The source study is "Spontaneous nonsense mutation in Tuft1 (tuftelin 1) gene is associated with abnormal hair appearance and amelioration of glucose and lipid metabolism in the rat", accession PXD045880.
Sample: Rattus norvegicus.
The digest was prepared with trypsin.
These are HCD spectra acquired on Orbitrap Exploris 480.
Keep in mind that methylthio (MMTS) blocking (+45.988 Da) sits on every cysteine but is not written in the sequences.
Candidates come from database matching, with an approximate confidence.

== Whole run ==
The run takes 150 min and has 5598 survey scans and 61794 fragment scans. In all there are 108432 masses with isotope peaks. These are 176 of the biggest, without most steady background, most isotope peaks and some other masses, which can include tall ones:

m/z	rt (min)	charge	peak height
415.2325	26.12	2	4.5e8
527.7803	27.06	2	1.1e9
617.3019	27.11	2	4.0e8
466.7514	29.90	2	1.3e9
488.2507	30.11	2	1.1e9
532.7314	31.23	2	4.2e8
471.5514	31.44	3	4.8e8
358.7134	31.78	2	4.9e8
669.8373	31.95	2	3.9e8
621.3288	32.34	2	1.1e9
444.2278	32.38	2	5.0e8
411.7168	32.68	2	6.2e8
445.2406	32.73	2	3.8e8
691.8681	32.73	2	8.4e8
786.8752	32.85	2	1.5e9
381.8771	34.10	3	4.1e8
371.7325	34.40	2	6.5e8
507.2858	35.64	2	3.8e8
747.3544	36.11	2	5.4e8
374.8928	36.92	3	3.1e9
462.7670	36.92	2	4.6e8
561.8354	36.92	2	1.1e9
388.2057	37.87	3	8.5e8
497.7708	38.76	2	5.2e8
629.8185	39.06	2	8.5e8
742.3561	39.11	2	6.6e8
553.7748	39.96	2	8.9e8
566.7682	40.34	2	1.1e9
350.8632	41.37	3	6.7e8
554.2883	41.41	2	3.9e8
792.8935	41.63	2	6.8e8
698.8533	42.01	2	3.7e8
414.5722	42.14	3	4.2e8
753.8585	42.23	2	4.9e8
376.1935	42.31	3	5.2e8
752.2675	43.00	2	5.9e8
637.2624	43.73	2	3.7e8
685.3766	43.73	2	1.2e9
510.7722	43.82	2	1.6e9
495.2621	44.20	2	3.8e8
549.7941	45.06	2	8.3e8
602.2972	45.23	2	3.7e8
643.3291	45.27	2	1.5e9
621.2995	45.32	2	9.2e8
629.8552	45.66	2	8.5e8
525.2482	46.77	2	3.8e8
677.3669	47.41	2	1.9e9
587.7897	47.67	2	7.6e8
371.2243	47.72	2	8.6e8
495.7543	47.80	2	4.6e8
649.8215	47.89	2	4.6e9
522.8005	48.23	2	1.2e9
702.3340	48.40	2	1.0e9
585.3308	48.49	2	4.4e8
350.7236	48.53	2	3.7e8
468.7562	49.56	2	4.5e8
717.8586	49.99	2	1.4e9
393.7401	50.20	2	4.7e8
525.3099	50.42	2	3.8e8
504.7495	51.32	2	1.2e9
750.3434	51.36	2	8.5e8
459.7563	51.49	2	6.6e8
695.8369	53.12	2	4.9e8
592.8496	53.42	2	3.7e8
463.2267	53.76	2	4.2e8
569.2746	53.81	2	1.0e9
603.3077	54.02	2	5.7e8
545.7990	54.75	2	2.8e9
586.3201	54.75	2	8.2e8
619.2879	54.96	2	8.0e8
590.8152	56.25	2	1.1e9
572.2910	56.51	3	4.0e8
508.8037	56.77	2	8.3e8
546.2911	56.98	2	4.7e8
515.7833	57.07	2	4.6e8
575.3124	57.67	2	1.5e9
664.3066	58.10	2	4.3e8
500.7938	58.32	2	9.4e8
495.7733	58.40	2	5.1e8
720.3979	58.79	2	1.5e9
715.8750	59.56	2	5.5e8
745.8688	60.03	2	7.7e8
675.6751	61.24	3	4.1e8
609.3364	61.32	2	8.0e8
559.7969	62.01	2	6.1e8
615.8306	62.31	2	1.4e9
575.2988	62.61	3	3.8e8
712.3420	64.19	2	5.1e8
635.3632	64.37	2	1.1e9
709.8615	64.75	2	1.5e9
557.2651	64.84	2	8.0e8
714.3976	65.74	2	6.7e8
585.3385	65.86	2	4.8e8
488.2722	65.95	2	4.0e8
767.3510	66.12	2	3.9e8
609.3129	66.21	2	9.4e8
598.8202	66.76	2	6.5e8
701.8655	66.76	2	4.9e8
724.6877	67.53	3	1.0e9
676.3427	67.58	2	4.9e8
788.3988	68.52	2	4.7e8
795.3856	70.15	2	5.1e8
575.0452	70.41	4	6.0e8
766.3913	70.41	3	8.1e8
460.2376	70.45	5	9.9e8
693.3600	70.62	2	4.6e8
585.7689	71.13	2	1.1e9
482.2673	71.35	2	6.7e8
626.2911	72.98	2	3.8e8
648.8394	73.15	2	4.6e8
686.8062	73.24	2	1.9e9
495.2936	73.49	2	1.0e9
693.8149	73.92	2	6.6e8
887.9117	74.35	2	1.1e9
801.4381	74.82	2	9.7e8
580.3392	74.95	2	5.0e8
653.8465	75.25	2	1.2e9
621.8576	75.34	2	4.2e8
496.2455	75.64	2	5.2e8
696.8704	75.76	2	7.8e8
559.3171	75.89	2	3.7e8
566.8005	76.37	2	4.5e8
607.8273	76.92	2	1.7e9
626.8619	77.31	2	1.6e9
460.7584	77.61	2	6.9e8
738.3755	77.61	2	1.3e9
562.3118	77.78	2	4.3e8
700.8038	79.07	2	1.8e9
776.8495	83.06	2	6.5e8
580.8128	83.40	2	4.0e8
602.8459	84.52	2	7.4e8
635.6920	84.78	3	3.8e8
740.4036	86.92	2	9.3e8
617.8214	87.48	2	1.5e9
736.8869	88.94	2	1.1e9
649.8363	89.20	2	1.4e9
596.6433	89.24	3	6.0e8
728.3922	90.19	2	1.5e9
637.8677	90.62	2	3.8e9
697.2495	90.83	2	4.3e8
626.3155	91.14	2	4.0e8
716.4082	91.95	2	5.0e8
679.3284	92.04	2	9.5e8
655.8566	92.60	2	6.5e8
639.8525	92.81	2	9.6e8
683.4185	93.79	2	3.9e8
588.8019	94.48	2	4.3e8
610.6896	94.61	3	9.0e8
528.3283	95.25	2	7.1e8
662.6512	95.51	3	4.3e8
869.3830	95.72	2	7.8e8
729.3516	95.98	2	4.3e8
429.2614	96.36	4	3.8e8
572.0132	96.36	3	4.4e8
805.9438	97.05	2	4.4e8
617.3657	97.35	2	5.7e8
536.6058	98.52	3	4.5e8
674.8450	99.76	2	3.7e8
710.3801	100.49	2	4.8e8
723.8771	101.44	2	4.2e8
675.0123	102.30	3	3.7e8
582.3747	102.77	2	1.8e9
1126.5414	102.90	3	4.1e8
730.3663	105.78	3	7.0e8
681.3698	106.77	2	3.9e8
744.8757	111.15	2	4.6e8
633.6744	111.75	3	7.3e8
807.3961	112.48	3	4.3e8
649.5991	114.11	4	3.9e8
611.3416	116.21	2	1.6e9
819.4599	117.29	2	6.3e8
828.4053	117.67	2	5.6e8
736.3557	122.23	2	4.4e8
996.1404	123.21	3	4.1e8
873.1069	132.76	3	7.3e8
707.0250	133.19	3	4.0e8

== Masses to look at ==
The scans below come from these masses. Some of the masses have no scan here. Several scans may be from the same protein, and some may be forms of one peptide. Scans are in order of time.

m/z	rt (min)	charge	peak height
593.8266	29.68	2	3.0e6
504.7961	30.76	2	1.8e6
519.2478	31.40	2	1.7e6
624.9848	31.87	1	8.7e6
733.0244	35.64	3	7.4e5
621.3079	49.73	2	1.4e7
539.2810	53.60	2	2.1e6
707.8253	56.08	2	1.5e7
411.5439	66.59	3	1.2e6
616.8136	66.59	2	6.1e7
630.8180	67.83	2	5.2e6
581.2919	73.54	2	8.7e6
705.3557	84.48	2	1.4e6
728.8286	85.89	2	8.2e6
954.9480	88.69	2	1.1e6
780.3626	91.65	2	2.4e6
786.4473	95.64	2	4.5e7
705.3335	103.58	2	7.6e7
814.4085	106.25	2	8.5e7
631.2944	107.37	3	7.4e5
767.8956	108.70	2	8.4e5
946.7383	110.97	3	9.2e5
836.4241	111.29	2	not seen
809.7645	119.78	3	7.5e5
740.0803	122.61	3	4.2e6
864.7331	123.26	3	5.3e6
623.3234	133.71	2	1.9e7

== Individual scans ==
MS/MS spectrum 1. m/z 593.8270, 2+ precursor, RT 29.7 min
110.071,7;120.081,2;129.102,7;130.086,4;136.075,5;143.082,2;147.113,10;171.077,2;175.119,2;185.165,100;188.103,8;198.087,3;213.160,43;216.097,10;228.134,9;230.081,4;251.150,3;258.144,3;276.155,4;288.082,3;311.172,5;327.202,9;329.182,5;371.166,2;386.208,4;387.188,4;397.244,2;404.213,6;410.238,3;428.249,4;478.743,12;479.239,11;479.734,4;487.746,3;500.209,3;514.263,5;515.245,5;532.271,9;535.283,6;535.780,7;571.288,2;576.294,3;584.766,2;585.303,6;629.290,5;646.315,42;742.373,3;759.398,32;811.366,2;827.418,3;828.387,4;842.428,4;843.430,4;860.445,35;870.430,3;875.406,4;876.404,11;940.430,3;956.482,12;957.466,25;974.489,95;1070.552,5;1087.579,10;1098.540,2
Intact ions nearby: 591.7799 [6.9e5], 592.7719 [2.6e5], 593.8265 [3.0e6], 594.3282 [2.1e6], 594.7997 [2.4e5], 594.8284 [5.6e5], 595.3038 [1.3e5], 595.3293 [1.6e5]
Annotation: 147.113: y1 +K, 276.155: y2 +E, 404.213: y3 +Q, 532.271: y4 +Q, 646.315: y5 +N, 759.398: y6 +L, 860.445: y7 +T, 974.489: y8 +N, 487.746: y8++, 1087.579: y9 +L, 213.160: b2 +VL, 327.202: b3 +N, 428.249: b4 +T, 129.102: y1-H2O, 130.086: y1-NH3, 258.144: y2-H2O, 387.188: y3-NH3, 514.263: y4-H2O, 515.245: y4-NH3, 629.290: y5-NH3, 742.373: y6-NH3, 842.428: y7-H2O, 956.482: y8-H2O, 957.466: y8-NH3, 478.743: y8-H2O++, 479.239: y8-NH3++, 1070.552: y9-NH3, 535.283: y9-H2O++, 535.780: y9-NH3++, 410.238: b4-H2O, 185.165: a2, 188.103: internal-NT-CO, 198.087: internal-NT-H2O, 216.097: internal-NT, 228.134: internal-LN, 311.172: internal-LNT-H2O, 329.182: internal-LNT, 371.166: internal-NQQ, 500.209: internal-NQQE, 843.430: y7-H2O 13C
Candidate peptides:
1. VLNTLNQQEK (99%)
Source protein: Golgi brefeldin A resistant guanine nucleotide exchange factor 1 (Gbf1, F1M8X9)

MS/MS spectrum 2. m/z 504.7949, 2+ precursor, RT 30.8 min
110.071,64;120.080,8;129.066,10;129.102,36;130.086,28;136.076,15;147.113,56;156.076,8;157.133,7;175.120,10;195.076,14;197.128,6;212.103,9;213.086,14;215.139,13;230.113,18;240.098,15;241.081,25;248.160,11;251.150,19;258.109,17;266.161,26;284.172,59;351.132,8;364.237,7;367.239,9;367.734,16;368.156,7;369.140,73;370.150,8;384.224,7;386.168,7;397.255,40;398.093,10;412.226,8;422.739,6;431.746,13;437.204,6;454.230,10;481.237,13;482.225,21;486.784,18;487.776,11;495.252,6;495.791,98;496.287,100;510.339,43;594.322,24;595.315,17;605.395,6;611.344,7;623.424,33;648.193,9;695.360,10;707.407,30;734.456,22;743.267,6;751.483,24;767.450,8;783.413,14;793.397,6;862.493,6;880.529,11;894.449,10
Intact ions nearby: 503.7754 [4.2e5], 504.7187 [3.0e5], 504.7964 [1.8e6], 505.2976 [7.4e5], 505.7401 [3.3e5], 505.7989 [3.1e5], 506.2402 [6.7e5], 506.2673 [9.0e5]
Annotation: 147.113: y1 +K, 284.172: y2 +H, 397.255: y3 +L, 510.339: y4 +L, 623.424: y5 +L, 751.483: y6 +Q, 880.529: y7 +E, 258.109: b2 +QE, 386.168: b3 +Q, 431.746: b7++, 129.102: y1-H2O, 130.086: y1-NH3, 266.161: y2-H2O, 734.456: y6-NH3, 367.734: y6-NH3++, 240.098: b2-H2O, 241.081: b2-NH3, 368.156: b3-H2O, 369.140: b3-NH3, 481.237: b4-H2O, 482.225: b4-NH3, 594.322: b5-H2O, 595.315: b5-NH3, 707.407: b6-H2O, 422.739: b7-H2O++, 230.113: a2, 495.791: precursor-H2O++, 496.287: precursor-NH3++, 251.150: internal-LH, 364.237: internal-LLH, 110.071: H immonium
Candidate peptides:
1. QEQLLLHK (99%)
Source protein: Signal transducer and activator of transcription 1 (Stat1, A0A0G2JX93)

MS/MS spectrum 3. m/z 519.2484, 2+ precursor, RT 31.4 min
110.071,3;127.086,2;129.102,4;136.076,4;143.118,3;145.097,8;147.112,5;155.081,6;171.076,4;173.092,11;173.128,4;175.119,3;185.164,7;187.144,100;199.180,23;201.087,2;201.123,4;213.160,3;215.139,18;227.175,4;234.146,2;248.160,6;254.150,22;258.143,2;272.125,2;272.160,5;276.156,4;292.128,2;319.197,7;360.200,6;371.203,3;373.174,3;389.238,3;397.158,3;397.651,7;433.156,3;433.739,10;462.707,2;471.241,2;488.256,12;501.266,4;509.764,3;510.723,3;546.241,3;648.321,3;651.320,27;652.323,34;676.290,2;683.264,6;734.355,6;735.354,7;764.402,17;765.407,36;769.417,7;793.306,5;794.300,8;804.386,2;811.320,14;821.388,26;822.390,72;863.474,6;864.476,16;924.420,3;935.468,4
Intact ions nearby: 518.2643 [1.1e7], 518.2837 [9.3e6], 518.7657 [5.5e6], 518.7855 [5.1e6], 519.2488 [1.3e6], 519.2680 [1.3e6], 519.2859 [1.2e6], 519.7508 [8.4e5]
Annotation: 147.112: y1 +K, 234.146: y2 +S, 371.203: y3 +H, 683.264: y5 +YC, 811.320: y6 +Q, 462.707: y7++ +I, 227.175: b2 +LI, 129.102: y1-H2O, 793.306: y6-H2O, 794.300: y6-NH3, 397.158: y6-H2O++, 397.651: y6-NH3++, 501.266: b4-NH3, 199.180: a2, 110.071: H immonium, 136.076: Y immonium
Candidate peptides:
1. LIQYCHSK (90%)
Source protein: Aldo-keto reductase family 1 member B7 (Akr1b7, Q5RJP0)
Likely interfering peptide: ATVLYQGQR [z=2] - 173.092: b2, 175.119: y1, 272.160: b3, 360.200: y3, 488.256: y4, 651.320: y5, 764.402: y6, 863.474: y7

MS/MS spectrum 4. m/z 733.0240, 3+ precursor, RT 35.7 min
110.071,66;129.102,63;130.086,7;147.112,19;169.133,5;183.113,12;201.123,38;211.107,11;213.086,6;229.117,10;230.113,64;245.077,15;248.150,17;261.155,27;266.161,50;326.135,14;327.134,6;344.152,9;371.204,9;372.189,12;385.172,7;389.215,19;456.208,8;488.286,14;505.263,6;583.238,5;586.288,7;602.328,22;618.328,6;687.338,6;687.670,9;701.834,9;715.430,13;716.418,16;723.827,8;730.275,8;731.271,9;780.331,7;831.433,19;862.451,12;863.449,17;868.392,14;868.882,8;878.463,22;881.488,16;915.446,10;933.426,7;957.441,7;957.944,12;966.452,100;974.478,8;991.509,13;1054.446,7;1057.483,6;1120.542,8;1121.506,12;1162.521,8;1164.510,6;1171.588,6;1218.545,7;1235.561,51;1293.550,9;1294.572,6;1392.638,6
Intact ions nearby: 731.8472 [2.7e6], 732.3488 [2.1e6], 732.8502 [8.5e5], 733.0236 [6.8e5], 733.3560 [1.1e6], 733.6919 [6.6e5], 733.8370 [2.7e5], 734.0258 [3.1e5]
Annotation: 147.112: y1 +K, 505.263: y4 +TQE, 878.463: y7 +PYL, 1164.510: y9 +CH, 1293.550: y10 +E, 1392.638: y11 +V, 868.392: y14++ +TNQ, 966.452: y16++ +PV, 687.338: y17+++ +K, 266.161: b2 +HK, 129.102: y1-H2O, 130.086: y1-NH3, 957.441: y16-H2O++, 957.944: y16-NH3++, 248.150: b2-H2O, 110.071: H immonium, 687.670: y17+++ 13C
Candidate peptides:
1. HKPVTNQVECHPYLTQEK (90%)
Source protein: Aldo-keto reductase family 1 member B7 (Akr1b7, Q5RJP0)

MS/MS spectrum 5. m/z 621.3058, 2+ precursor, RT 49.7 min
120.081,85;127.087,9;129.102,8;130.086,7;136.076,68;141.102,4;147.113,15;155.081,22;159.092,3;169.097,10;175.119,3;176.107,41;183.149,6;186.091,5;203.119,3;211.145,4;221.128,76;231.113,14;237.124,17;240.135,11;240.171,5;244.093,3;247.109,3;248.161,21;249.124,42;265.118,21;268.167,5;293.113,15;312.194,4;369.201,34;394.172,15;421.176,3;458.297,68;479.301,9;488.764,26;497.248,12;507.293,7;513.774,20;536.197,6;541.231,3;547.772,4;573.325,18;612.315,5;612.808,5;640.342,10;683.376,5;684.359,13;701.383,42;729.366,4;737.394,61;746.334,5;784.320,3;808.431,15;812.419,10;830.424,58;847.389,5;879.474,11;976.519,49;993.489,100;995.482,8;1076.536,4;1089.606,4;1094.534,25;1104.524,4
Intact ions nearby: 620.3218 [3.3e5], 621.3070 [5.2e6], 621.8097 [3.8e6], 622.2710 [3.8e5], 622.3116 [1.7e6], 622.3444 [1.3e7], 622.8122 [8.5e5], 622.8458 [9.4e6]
Annotation: 147.113: y1 +K, 248.161: y2 +T, 458.297: y4 +PI, 573.325: y5 +D, 701.383: y6 +Q, 830.424: y7 +E, 993.489: y8 +Y, 497.248: y8++, 1094.534: y9 +T, 547.772: y9++, 249.124: b2 +FT, 541.231: b4 +YE, 784.320: b6 +QD, 129.102: y1-H2O, 130.086: y1-NH3, 683.376: y6-H2O, 684.359: y6-NH3, 812.419: y7-H2O, 1076.536: y9-H2O, 231.113: b2-H2O, 394.172: b3-H2O, 221.128: a2, 183.149: internal-PI-CO, 211.145: internal-PI, 237.124: internal-TY-CO, 244.093: internal-QD, 247.109: internal-TY-H2O, 265.118: internal-TY, 293.113: internal-YE, 312.194: internal-PIT, 536.197: internal-YEQD, 120.081: F immonium, 136.076: Y immonium
Candidate peptides:
1. FTYEQDPITK (99%)
Source protein: Signal transducer and activator of transcription 1 (Stat1, A0A0G2JX93)

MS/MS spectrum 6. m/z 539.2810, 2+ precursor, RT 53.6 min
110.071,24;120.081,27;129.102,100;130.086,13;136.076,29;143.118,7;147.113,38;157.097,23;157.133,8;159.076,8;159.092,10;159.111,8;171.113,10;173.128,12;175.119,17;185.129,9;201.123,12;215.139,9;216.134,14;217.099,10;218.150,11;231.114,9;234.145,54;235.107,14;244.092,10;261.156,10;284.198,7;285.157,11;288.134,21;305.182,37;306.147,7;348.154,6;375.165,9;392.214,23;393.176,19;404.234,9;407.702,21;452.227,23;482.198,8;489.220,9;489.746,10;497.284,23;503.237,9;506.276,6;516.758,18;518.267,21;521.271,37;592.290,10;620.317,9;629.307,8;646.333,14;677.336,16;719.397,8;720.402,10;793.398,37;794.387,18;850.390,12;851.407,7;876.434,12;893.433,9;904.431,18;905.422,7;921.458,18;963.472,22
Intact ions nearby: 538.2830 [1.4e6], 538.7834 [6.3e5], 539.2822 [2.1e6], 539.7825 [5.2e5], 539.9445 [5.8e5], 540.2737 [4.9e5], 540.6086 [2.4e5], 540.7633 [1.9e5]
Annotation: 147.113: y1 +K, 218.150: y2 +A, 404.234: y3 +W, 518.267: y4 +N, 646.333: y5 +Q, 793.398: y6 +F, 921.458: y7 +Q, 157.097: b2 +GV, 285.157: b3 +Q, 130.086: y1-NH3, 201.123: y2-NH3, 629.307: y5-NH3, 904.431: y7-NH3, 129.102: a2, 120.081: F immonium, 159.092: W immonium
Candidate peptides:
1. GVQFQNWAK (99%)
Source protein: L-gulonolactone oxidase (Gulo, P10867)

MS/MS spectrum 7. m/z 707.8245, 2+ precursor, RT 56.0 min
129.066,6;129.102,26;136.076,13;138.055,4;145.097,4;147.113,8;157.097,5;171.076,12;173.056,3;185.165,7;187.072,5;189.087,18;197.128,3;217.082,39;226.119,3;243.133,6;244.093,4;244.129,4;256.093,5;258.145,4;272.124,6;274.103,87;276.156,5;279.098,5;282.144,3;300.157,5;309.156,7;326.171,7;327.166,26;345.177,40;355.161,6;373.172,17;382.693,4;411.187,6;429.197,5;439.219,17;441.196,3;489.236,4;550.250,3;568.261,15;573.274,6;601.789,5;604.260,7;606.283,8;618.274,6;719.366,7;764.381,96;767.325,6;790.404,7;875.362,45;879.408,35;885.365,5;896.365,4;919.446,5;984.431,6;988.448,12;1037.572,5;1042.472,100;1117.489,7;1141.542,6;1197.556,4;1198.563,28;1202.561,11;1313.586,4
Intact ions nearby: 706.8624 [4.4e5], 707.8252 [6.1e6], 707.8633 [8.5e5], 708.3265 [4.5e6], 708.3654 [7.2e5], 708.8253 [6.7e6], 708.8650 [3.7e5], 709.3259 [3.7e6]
Annotation: 147.113: y1 +K, 276.156: y2 +E, 439.219: y3 +Y, 568.261: y4 +E, 764.381: y6 +PV, 382.693: y6++, 879.408: y7 +D, 1042.472: y8 +Y, 1141.542: y9 +V, 1198.563: y10 +G, 1313.586: y11 +D, 217.082: b2 +TD, 274.103: b3 +G, 373.172: b4 +V, 129.102: y1-H2O, 258.145: y2-H2O, 550.250: y4-H2O, 256.093: b3-H2O, 355.161: b4-H2O, 189.087: a2, 345.177: a4, 157.097: internal-GV, 173.056: internal-DG, 197.128: internal-PV, 272.124: internal-DGV, 279.098: internal-YD, 326.171: internal-PVE, 441.196: internal-DPVE, 489.236: internal-PVEY, 618.274: internal-PVEYE, 136.076: Y immonium
Candidate peptides:
1. TDGVYDPVEYEK (99%)
Source protein: Alpha-aminoadipic semialdehyde synthase, mitochondrial (Aass, A2VCW9)

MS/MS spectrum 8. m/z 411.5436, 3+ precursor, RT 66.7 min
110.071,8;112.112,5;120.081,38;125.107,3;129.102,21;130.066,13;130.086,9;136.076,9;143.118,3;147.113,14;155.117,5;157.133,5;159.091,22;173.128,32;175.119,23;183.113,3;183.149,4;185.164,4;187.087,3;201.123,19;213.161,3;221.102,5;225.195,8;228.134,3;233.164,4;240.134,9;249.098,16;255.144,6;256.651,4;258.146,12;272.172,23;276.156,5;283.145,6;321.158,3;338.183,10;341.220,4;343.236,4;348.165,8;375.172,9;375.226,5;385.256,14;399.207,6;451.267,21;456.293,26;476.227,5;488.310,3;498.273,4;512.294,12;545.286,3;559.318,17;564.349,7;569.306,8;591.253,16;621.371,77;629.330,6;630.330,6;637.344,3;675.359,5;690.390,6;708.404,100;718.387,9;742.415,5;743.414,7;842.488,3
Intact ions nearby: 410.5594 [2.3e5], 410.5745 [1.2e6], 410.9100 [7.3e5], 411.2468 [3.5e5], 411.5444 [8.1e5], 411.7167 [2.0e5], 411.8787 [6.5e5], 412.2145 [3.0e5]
Annotation: 175.119: y1 +R, 272.172: y2 +P, 385.256: y3 +I, 456.293: y4 +A, 249.098: b2 +[Gln->pyro-Glu]-QH, 348.165: b3 +V, 476.227: b4 +Q, 591.253: b5 +D, 255.144: y2-NH3, 221.102: a2, 110.071: H immonium, 159.091: W immonium
Candidate peptides:
1. [Gln->pyro-Glu]-QHVQDWAIPR (99%)
Source protein: L-gulonolactone oxidase (Gulo, P10867)

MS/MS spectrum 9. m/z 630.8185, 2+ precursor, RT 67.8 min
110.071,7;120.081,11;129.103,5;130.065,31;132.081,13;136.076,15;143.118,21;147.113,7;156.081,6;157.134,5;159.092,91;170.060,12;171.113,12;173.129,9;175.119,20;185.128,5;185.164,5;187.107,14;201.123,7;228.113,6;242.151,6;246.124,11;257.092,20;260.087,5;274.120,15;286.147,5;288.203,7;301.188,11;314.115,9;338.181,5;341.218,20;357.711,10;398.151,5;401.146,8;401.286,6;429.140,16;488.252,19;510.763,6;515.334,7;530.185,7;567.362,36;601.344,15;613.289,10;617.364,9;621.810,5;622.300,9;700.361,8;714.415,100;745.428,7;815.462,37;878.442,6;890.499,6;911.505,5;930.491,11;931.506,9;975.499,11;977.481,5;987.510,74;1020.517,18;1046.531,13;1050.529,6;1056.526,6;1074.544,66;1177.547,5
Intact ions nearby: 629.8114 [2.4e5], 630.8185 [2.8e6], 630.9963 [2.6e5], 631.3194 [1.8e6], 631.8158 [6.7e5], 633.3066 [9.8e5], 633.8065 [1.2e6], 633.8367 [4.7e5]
Annotation: 175.119: y1 +R, 288.203: y2 +L, 401.286: y3 +L, 617.364: y5 +SE, 714.415: y6 +P, 357.711: y6++, 815.462: y7 +T, 930.491: y8 +D, 987.510: y9 +G, 1074.544: y10 +S, 274.120: b2 +WS, 1056.526: y10-H2O, 246.124: a2, 621.810: precursor-H2O++, 622.300: precursor-NH3++, 260.087: internal-SGD, 159.092: W immonium
Candidate peptides:
1. WSGDTPSELLR (99%)
Source protein: DnaJ homolog subfamily C member 12 (Dnajc12, Q925T0)

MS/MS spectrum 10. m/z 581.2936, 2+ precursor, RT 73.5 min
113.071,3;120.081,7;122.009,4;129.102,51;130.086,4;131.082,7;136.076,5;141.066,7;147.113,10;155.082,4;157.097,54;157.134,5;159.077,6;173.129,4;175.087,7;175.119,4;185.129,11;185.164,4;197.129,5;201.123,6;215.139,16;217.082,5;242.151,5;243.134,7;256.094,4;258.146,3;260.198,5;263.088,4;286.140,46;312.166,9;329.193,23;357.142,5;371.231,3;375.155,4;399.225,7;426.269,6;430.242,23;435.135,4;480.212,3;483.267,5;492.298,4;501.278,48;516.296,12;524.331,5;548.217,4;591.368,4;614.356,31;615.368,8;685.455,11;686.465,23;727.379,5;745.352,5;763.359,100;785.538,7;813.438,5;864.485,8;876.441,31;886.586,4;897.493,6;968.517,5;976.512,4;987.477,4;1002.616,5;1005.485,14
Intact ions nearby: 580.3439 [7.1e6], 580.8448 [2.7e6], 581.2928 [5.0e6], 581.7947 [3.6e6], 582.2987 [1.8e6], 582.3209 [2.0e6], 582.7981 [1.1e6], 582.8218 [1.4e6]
Annotation: 175.119: y1 +R, 329.193: y3 +PG, 430.242: y4 +T, 501.278: y5 +A, 614.356: y6 +I, 763.359: y7 +C, 876.441: y8 +I, 1005.485: y9 +E, 157.097: b2 +GV, 286.140: b3 +E, 399.225: b4 +I, 548.217: b5 +C, 987.477: b10, 312.166: y3-NH3, 483.267: y5-H2O, 745.352: y7-H2O, 129.102: a2, 258.146: a3, 371.231: a4, 155.082: internal-PG, 157.134: internal-IA-CO, 185.129: internal-IA, 215.139: internal-EI-CO, 243.134: internal-EI, 263.088: internal-IC
Candidate peptides:
1. GVEICIATPGR (99%)
Source protein: Probable ATP-dependent RNA helicase DDX5 (Ddx5, A0A8I6G4Y3)

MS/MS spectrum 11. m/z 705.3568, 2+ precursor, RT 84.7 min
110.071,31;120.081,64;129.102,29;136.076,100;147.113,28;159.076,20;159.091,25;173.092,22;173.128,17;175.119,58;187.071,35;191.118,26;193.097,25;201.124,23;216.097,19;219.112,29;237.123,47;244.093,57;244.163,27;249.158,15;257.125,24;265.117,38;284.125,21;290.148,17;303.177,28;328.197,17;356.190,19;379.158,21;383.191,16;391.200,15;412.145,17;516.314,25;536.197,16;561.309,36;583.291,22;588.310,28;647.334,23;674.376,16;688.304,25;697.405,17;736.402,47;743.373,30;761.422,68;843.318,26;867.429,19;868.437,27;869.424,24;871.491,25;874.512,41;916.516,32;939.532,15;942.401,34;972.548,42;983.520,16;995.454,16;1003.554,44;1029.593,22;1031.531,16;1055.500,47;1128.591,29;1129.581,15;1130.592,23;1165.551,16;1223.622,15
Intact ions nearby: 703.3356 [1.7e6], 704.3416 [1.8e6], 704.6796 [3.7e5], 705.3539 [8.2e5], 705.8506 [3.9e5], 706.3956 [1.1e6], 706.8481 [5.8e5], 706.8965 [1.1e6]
Annotation: 147.113: y1 +K, 244.163: y2 +P, 391.200: y3 +M[Oxidation], 561.309: y5 +GL, 761.422: y7 +SL, 874.512: y8 +I, 1003.554: y9 +E, 1223.622: y11 +GY, 187.071: b2 +DA, 244.093: b3 +G, 536.197: b5 +YE, 129.102: y1-H2O, 159.076: a2, 216.097: a3, 136.076: Y immonium
Candidate peptides:
1. DAGYEISLGLM[Oxidation]PK (99%)
Source protein: Alpha-aminoadipic semialdehyde synthase, mitochondrial (Aass, A2VCW9)

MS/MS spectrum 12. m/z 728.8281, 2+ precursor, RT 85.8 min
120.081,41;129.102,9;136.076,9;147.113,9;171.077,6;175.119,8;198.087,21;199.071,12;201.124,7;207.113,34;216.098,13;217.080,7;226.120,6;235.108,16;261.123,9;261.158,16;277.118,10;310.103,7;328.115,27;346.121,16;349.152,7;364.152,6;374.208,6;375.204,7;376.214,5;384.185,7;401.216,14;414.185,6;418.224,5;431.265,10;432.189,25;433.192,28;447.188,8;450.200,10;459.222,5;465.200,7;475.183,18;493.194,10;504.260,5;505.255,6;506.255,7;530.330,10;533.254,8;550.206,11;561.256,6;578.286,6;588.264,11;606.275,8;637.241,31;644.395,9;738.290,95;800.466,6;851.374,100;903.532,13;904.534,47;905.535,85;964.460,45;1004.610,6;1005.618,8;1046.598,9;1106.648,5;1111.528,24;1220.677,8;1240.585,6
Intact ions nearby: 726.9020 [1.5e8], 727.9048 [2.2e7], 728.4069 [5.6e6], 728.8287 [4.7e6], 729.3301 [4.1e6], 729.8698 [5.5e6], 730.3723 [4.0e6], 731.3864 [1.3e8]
Annotation: 175.119: y1 +R, 401.216: y3 +PE, 550.206: y4 +C, 637.241: y5 +S, 738.290: y6 +T, 851.374: y7 +L, 964.460: y8 +L, 1111.528: y9 +F, 1240.585: y10 +E, 217.080: b2 +ES, 346.121: b3 +E, 493.194: b4 +F, 606.275: b5 +L, 384.185: y3-NH3, 199.071: b2-H2O, 328.115: b3-H2O, 475.183: b4-H2O, 588.264: b5-H2O, 465.200: a4, 578.286: a5, 261.158: internal-FL, 277.118: internal-EF, 364.152: internal-SEF, 120.081: F immonium
Candidate peptides:
1. ESEFLLTSCPER (99%)
Source protein: IgG receptor FcRn large subunit p51 (Fcgrt, P13599)

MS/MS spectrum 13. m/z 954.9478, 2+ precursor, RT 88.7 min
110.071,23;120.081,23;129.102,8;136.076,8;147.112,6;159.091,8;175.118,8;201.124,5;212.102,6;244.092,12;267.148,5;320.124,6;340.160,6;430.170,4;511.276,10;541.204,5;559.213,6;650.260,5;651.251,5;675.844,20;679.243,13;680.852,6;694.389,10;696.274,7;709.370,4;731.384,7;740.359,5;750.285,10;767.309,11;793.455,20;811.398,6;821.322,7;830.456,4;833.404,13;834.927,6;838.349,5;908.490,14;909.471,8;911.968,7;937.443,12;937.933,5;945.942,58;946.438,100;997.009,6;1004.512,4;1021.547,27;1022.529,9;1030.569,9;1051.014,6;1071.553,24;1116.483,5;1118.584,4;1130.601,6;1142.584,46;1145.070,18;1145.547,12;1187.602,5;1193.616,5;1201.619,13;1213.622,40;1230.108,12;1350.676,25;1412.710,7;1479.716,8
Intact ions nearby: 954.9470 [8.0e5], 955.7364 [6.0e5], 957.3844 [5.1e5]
Annotation: 175.118: y1 +R, 694.389: y6, 793.455: y7 +V, 908.490: y8 +D, 1071.553: y9 +Y, 1142.584: y10 +A, 1213.622: y11 +A, 1350.676: y12 +H, 675.844: y12++, 1479.716: y13 +E, 740.359: y13++, 833.404: y14++ +W, 244.092: b2 +QD, 430.170: b3 +W, 559.213: b4 +E, 696.274: b5 +H, 767.309: b6 +A, 838.349: b7 +A, 541.204: b4-H2O, 679.243: b5-NH3, 750.285: b6-NH3, 821.322: b7-NH3, 945.942: precursor-H2O++, 946.438: precursor-NH3++, 110.071: H immonium, 120.081: F immonium, 136.076: Y immonium, 159.091: W immonium
Candidate peptides:
1. QDWEHAAYDVSFATIR (99%)
Source protein: Signal transducer and activator of transcription 1 (Stat1, A0A0G2JX93)

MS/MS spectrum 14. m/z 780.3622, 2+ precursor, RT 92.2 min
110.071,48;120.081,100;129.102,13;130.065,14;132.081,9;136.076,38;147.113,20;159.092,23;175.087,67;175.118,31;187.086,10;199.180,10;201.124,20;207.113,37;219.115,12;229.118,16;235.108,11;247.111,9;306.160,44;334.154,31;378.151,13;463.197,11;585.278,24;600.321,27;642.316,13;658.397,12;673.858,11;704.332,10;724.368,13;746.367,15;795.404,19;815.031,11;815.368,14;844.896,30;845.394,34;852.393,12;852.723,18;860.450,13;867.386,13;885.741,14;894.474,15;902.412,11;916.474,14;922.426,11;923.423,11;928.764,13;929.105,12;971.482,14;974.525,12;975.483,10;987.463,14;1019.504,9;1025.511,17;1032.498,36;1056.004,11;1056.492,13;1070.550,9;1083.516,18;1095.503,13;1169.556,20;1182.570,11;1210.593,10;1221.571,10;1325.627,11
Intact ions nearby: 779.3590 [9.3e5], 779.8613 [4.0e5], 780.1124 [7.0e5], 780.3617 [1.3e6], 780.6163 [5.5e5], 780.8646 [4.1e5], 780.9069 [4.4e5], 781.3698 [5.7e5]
Annotation: 147.113: y1 +K, 724.368: y5, 795.404: y6 +A, 894.474: y7 +V, 1025.511: y8 +M, 1210.593: y10 +GQ, 1325.627: y11 +D, 235.108: b2 +SF, 129.102: y1-H2O, 207.113: a2, 120.081: F immonium, 136.076: Y immonium, 159.092: W immonium
Candidate peptides:
1. SFDGQMVAYWEVK (99%)
Source protein: Phosphatidylcholine transfer protein (Pctp, P53809)

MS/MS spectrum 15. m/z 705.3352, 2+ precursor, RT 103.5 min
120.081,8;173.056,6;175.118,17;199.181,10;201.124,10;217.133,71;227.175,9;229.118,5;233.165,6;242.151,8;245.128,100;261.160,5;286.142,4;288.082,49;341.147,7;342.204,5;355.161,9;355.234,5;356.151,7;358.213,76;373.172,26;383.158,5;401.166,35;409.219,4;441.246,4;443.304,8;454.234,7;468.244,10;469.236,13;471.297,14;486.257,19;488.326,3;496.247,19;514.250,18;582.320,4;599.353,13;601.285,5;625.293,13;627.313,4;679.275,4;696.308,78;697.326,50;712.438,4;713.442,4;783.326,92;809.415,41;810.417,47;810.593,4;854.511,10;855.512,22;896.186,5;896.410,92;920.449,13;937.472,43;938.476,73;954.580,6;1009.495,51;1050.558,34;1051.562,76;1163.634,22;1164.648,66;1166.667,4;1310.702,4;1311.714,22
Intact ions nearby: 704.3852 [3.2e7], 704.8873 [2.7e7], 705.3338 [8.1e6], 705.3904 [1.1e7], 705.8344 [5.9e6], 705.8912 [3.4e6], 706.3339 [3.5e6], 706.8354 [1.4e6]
Annotation: 175.118: y1 +R, 783.326: y6, 896.410: y7 +L, 1009.495: y8 +L, 173.056: b2 +GD, 288.082: b3 +D, 401.166: b4 +I, 514.250: b5 +L, 679.275: y5-NH3, 383.158: b4-H2O, 373.172: a4, 486.257: a5, 342.204: internal-DIL, 120.081: F immonium
Candidate peptides:
1. GDDILLSPCFQR (99%)
Source protein: L-gulonolactone oxidase (Gulo, P10867)

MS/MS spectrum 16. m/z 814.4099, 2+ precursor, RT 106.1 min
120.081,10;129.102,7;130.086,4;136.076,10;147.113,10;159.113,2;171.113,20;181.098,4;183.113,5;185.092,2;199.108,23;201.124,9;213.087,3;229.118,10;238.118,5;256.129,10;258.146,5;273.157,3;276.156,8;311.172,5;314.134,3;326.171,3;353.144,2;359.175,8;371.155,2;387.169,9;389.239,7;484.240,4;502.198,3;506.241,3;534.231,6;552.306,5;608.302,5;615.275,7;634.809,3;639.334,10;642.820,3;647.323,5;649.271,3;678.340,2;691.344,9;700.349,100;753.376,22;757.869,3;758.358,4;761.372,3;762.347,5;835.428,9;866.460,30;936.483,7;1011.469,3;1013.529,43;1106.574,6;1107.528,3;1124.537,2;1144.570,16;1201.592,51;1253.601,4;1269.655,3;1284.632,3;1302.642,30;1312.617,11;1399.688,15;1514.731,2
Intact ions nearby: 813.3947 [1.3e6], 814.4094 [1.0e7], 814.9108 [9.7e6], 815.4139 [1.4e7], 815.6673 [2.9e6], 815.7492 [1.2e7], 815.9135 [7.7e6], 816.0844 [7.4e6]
Annotation: 147.113: y1 +K, 276.156: y2 +E, 389.239: y3 +L, 552.306: y4 +Y, 639.334: y5 +S, 753.376: y6 +N, 866.460: y7 +L, 1013.529: y8 +F, 1144.570: y9 +M, 1201.592: y10 +G, 1302.642: y11 +T, 1399.688: y12 +P, 700.349: y12++, 1514.731: y13 +D, 757.869: y13++, 229.118: b2 +LD, 326.171: b3 +P, 484.240: b5 +TG, 615.275: b6 +M, 762.347: b7 +F, 129.102: y1-H2O, 130.086: y1-NH3, 258.146: y2-H2O, 1284.632: y11-H2O, 642.820: y11-H2O++, 691.344: y12-H2O++, 201.124: a2, 171.113: internal-PT-CO, 181.098: internal-PT-H2O, 185.092: internal-DP-CO, 199.108: internal-PT, 213.087: internal-DP, 238.118: internal-PTG-H2O, 256.129: internal-PTG, 314.134: internal-DPT, 371.155: internal-DPTG, 387.169: internal-PTGM, 506.241: internal-MFLN, 647.323: internal-PTGMFL, 120.081: F immonium, 136.076: Y immonium
Candidate peptides:
1. LDPTGMFLNSYLEK (99%)
Source protein: L-gulonolactone oxidase (Gulo, P10867)

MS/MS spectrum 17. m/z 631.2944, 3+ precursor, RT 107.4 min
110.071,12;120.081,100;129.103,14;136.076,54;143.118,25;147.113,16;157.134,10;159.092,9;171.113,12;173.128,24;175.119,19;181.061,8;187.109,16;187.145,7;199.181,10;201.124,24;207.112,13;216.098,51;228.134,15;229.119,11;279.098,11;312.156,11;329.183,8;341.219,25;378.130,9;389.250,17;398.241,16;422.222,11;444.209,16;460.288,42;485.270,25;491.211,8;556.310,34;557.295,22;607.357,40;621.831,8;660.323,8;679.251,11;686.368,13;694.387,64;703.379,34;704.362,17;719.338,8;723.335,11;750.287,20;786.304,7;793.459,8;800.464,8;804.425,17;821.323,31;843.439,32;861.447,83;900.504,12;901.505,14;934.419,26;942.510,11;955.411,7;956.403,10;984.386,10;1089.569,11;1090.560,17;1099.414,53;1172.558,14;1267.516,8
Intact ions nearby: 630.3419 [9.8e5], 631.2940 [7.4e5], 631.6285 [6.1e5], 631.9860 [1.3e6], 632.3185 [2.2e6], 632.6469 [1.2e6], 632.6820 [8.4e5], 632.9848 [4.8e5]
Against scan 13, the neutral mass is about 17.02 Da lighter. Recurring here: that scan's y1, y6 and y7. Shifted by that mass: scan 13's b5 to 679.251, b6 to 750.287, b7 to 821.323.
Annotation: 175.119: y1 +R, 389.250: y3 +TI, 460.288: y4 +A, 607.357: y5 +F, 694.387: y6 +S, 793.459: y7 +V, 679.251: b5, 750.287: b6 +A, 821.323: b7 +A, 984.386: b8 +Y, 1099.414: b9 +D, 110.071: H immonium, 120.081: F immonium, 136.076: Y immonium, 159.092: W immonium
Candidate peptides:
1. [Gln->pyro-Glu]-QDWEHAAYDVSFATIR (99%)
Source protein: Signal transducer and activator of transcription 1 (Stat1, A0A0G2JX93)

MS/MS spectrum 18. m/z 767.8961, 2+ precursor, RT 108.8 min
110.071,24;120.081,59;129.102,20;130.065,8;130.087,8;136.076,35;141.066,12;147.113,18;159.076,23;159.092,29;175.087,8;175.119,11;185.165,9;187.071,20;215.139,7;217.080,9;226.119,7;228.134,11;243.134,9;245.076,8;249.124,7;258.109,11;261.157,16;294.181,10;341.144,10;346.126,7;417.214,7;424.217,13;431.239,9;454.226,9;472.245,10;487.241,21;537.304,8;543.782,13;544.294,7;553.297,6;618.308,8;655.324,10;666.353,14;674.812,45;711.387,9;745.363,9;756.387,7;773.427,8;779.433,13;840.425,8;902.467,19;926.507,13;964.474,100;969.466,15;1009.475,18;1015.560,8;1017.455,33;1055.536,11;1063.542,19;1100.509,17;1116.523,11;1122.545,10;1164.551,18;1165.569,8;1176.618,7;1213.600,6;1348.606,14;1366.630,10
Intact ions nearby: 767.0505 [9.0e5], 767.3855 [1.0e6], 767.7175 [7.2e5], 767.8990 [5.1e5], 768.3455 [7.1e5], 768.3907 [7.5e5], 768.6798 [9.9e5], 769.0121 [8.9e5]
Annotation: 175.119: y1 +R, 964.474: y8, 1063.542: y9 +V, 1176.618: y10 +L, 187.071: b2 +EG, 472.245: b5 +TAL, 341.144: b4-H2O, 454.226: b5-H2O, 553.297: b6-H2O, 159.076: a2, 417.214: internal-VPYG, 136.076: Y immonium
Candidate peptides:
1. EGTALVPYGLPCIR (90%)
Source protein: Golgi brefeldin A resistant guanine nucleotide exchange factor 1 (Gbf1, F1M8X9)

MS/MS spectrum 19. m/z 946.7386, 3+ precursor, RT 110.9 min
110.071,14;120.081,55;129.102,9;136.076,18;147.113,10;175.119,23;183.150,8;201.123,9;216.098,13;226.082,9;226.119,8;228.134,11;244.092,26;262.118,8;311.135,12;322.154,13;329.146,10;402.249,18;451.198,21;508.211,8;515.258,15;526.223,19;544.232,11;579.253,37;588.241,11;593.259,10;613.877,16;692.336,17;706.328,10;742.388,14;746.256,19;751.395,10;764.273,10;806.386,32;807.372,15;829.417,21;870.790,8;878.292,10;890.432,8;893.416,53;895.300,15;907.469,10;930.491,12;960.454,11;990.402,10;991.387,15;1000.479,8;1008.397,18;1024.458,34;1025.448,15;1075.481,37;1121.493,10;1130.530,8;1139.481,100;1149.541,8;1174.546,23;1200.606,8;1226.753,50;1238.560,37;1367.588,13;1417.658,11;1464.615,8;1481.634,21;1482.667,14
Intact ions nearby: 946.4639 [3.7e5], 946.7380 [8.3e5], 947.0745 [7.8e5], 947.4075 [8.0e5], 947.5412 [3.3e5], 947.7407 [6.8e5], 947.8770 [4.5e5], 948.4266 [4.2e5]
Annotation: 175.119: y1 +R, 322.154: y2 +M[Oxidation], 451.198: y3 +E, 579.253: y4 +Q, 692.336: y5 +I, 806.386: y6 +N, 893.416: y7 +S, 1024.458: y8 +M, 1139.481: y9 +D, 1238.560: y10 +V, 1367.588: y11 +E, 1481.634: y12 +N, 329.146: b3 +EAQ, 544.232: b5 +NT, 764.273: b7 +CA, 895.300: b8 +M, 1008.397: b9 +L, 515.258: y4-CH4SO, 742.388: y6-CH4SO, 829.417: y7-CH4SO, 960.454: y8-CH4SO, 1075.481: y9-CH4SO, 1174.546: y10-CH4SO, 1464.615: y12-NH3, 311.135: b3-H2O, 526.223: b5-H2O, 746.256: b7-H2O, 878.292: b8-NH3, 216.098: internal-NT, 226.082: internal-NE-H2O, 228.134: internal-NI, 244.092: internal-NE, 262.118: internal-FN, 120.081: F immonium
Candidate peptides:
1. EAQNTCAMLTTFNEVDMSNIQEM[Oxidation]R (99%)
Source protein: Dihydrolipoyllysine-residue succinyltransferase component of 2-oxoglutarate dehydrogenase complex, mitochondrial (Dlst, Q01205)

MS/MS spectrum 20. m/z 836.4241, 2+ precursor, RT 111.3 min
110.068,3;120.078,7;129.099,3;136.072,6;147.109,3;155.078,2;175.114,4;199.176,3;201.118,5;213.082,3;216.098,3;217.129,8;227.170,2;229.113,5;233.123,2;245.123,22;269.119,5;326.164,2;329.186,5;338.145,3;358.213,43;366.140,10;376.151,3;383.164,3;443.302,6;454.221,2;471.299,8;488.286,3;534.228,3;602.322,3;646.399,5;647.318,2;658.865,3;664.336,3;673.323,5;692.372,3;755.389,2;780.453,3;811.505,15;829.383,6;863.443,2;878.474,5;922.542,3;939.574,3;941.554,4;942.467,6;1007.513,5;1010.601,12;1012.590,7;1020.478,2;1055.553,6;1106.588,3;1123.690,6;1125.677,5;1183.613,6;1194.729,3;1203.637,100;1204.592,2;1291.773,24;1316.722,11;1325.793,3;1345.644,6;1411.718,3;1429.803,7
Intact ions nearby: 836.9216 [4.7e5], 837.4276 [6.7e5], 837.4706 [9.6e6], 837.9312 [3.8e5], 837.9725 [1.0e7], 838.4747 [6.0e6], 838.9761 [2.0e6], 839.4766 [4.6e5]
Annotation: 829.383: y6, 942.467: y7 +I, 1055.553: y8 +L, 1183.613: y9 +Q, 1411.718: y11 +DL, 376.151: b3 +YPD, 1204.592: b10-NH3
Candidate peptides:
1. YPDLQLIYQSFER (90%)
Source protein: SP100 nuclear antigen (Sp100, A0A8I6GKN6)

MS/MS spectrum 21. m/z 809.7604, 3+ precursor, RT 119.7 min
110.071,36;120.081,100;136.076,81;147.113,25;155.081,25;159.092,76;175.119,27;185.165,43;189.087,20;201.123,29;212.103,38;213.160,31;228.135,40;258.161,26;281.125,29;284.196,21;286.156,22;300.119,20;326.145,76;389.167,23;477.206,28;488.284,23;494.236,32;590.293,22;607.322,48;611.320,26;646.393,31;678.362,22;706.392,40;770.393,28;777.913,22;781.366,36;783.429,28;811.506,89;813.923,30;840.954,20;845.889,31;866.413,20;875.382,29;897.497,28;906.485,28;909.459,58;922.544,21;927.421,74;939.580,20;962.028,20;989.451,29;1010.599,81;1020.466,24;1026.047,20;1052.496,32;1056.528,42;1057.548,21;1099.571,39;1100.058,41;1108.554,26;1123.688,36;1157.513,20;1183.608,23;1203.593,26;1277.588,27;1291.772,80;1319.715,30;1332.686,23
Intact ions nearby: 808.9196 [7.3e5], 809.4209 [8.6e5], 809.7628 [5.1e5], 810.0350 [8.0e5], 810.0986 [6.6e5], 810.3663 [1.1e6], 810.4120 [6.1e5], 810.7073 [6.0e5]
Annotation: 175.119: y1 +R, 783.429: y7, 777.913: y15++, 213.160: b2 +IV, 284.196: b3 +A, 488.284: b5 +FG, 185.165: a2, 228.135: internal-AGV, 110.071: H immonium, 120.081: F immonium, 159.092: W immonium
Candidate peptides:
1. IVAFGQWAGVAGM[Oxidation]INILHGMGLR (90%)
Source protein: a variant or close relative of Alpha-aminoadipic semialdehyde synthase, mitochondrial (Aass, A2VCW9)

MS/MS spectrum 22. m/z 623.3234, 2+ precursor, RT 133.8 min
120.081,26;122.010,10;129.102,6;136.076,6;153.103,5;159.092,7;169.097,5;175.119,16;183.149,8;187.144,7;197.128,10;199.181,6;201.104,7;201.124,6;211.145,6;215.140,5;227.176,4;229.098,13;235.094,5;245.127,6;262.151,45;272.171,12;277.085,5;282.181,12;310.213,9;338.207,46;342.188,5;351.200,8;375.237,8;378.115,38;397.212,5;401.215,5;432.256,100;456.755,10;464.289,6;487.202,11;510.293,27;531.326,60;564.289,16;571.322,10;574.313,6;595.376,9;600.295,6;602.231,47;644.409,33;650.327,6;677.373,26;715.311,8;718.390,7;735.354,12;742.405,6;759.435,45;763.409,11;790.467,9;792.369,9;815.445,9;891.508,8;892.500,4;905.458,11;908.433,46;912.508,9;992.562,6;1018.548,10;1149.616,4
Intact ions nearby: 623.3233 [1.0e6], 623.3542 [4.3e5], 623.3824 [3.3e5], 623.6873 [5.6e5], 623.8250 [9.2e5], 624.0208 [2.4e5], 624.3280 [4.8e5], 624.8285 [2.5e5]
Annotation: 175.119: y1 +R, 262.151: y2 +S, 375.237: y3 +I, 432.256: y4 +G, 531.326: y5 +V, 644.409: y6 +L, 759.435: y7 +D, 908.433: y8 +C, 338.207: b3 +[Gln->pyro-Glu]-QLL, 487.202: b4 +C, 602.231: b5 +D, 715.311: b6 +L, 245.127: y2-NH3, 742.405: y7-NH3, 197.128: a2, 310.213: a3, 199.181: internal-LL-CO, 201.124: internal-IS, 227.176: internal-LL, 378.115: internal-LCD
Candidate peptides:
1. [Gln->pyro-Glu]-QLLCDLVGISR (99%)
Source protein: Alpha-aminoadipic semialdehyde synthase, mitochondrial (Aass, A2VCW9)

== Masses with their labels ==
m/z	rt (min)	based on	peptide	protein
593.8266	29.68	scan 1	VLNTLNQQEK	Gbf1
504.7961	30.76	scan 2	QEQLLLHK	Stat1
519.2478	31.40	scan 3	LIQYCHSK	Akr1b7
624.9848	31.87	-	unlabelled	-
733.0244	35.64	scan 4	HKPVTNQVECHPYLTQEK	Akr1b7
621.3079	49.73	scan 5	FTYEQDPITK	Stat1
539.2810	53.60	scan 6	GVQFQNWAK	Gulo
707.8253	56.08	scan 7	TDGVYDPVEYEK	Aass
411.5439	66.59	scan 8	[Gln->pyro-Glu]-QHVQDWAIPR	Gulo
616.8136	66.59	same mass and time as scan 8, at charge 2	[Gln->pyro-Glu]-QHVQDWAIPR	Gulo
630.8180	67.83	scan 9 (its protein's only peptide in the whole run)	WSGDTPSELLR	Dnajc12 (rests on one peptide)
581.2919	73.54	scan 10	GVEICIATPGR	Ddx5
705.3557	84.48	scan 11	DAGYEISLGLM[Oxidation]PK	Aass
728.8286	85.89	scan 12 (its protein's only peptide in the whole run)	ESEFLLTSCPER	Fcgrt (rests on one peptide)
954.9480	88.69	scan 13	QDWEHAAYDVSFATIR	Stat1
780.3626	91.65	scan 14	SFDGQMVAYWEVK	Pctp
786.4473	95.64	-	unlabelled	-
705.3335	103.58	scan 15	GDDILLSPCFQR	Gulo
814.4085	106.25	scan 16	LDPTGMFLNSYLEK	Gulo
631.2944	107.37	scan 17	[Gln->pyro-Glu]-QDWEHAAYDVSFATIR	Stat1
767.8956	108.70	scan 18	EGTALVPYGLPCIR	Gbf1
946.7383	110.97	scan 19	EAQNTCAMLTTFNEVDMSNIQEM[Oxidation]R	Dlst
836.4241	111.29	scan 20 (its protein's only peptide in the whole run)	YPDLQLIYQSFER	Sp100 (rests on one peptide)
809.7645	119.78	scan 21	IVAFGQWAGVAGM[Oxidation]INILHGMGLR	a variant or close relative of Aass
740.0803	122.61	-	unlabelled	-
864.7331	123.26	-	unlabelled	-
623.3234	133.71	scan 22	[Gln->pyro-Glu]-QLLCDLVGISR	Aass

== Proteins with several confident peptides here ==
- Scans 1 and 18: 2 peptides of Golgi brefeldin A resistant guanine nucleotide exchange factor 1 (Gbf1, F1M8X9). These scans cover residues 393-406 and 597-606 of its 1862 residues.
- Scans 2, 5, 13 and 17: 3 peptides of Signal transducer and activator of transcription 1 (Stat1, A0A0G2JX93). These scans cover residues 485-500, 638-645 and 731-740 of its 1205 residues.
- Scans 3 and 4: 2 peptides of Aldo-keto reductase family 1 member B7 (Akr1b7, Q5RJP0). These scans cover residues 178-203 of its 316 residues.
- Scans 6, 8, 15 and 16: 4 peptides of L-gulonolactone oxidase (Gulo, P10867). These scans cover residues 7-15, 304-313, 346-357 and 424-437 of its 440 residues.
- Scans 7, 11, 21 and 22: 4 peptides of Alpha-aminoadipic semialdehyde synthase, mitochondrial (Aass, A2VCW9) or of its close relatives.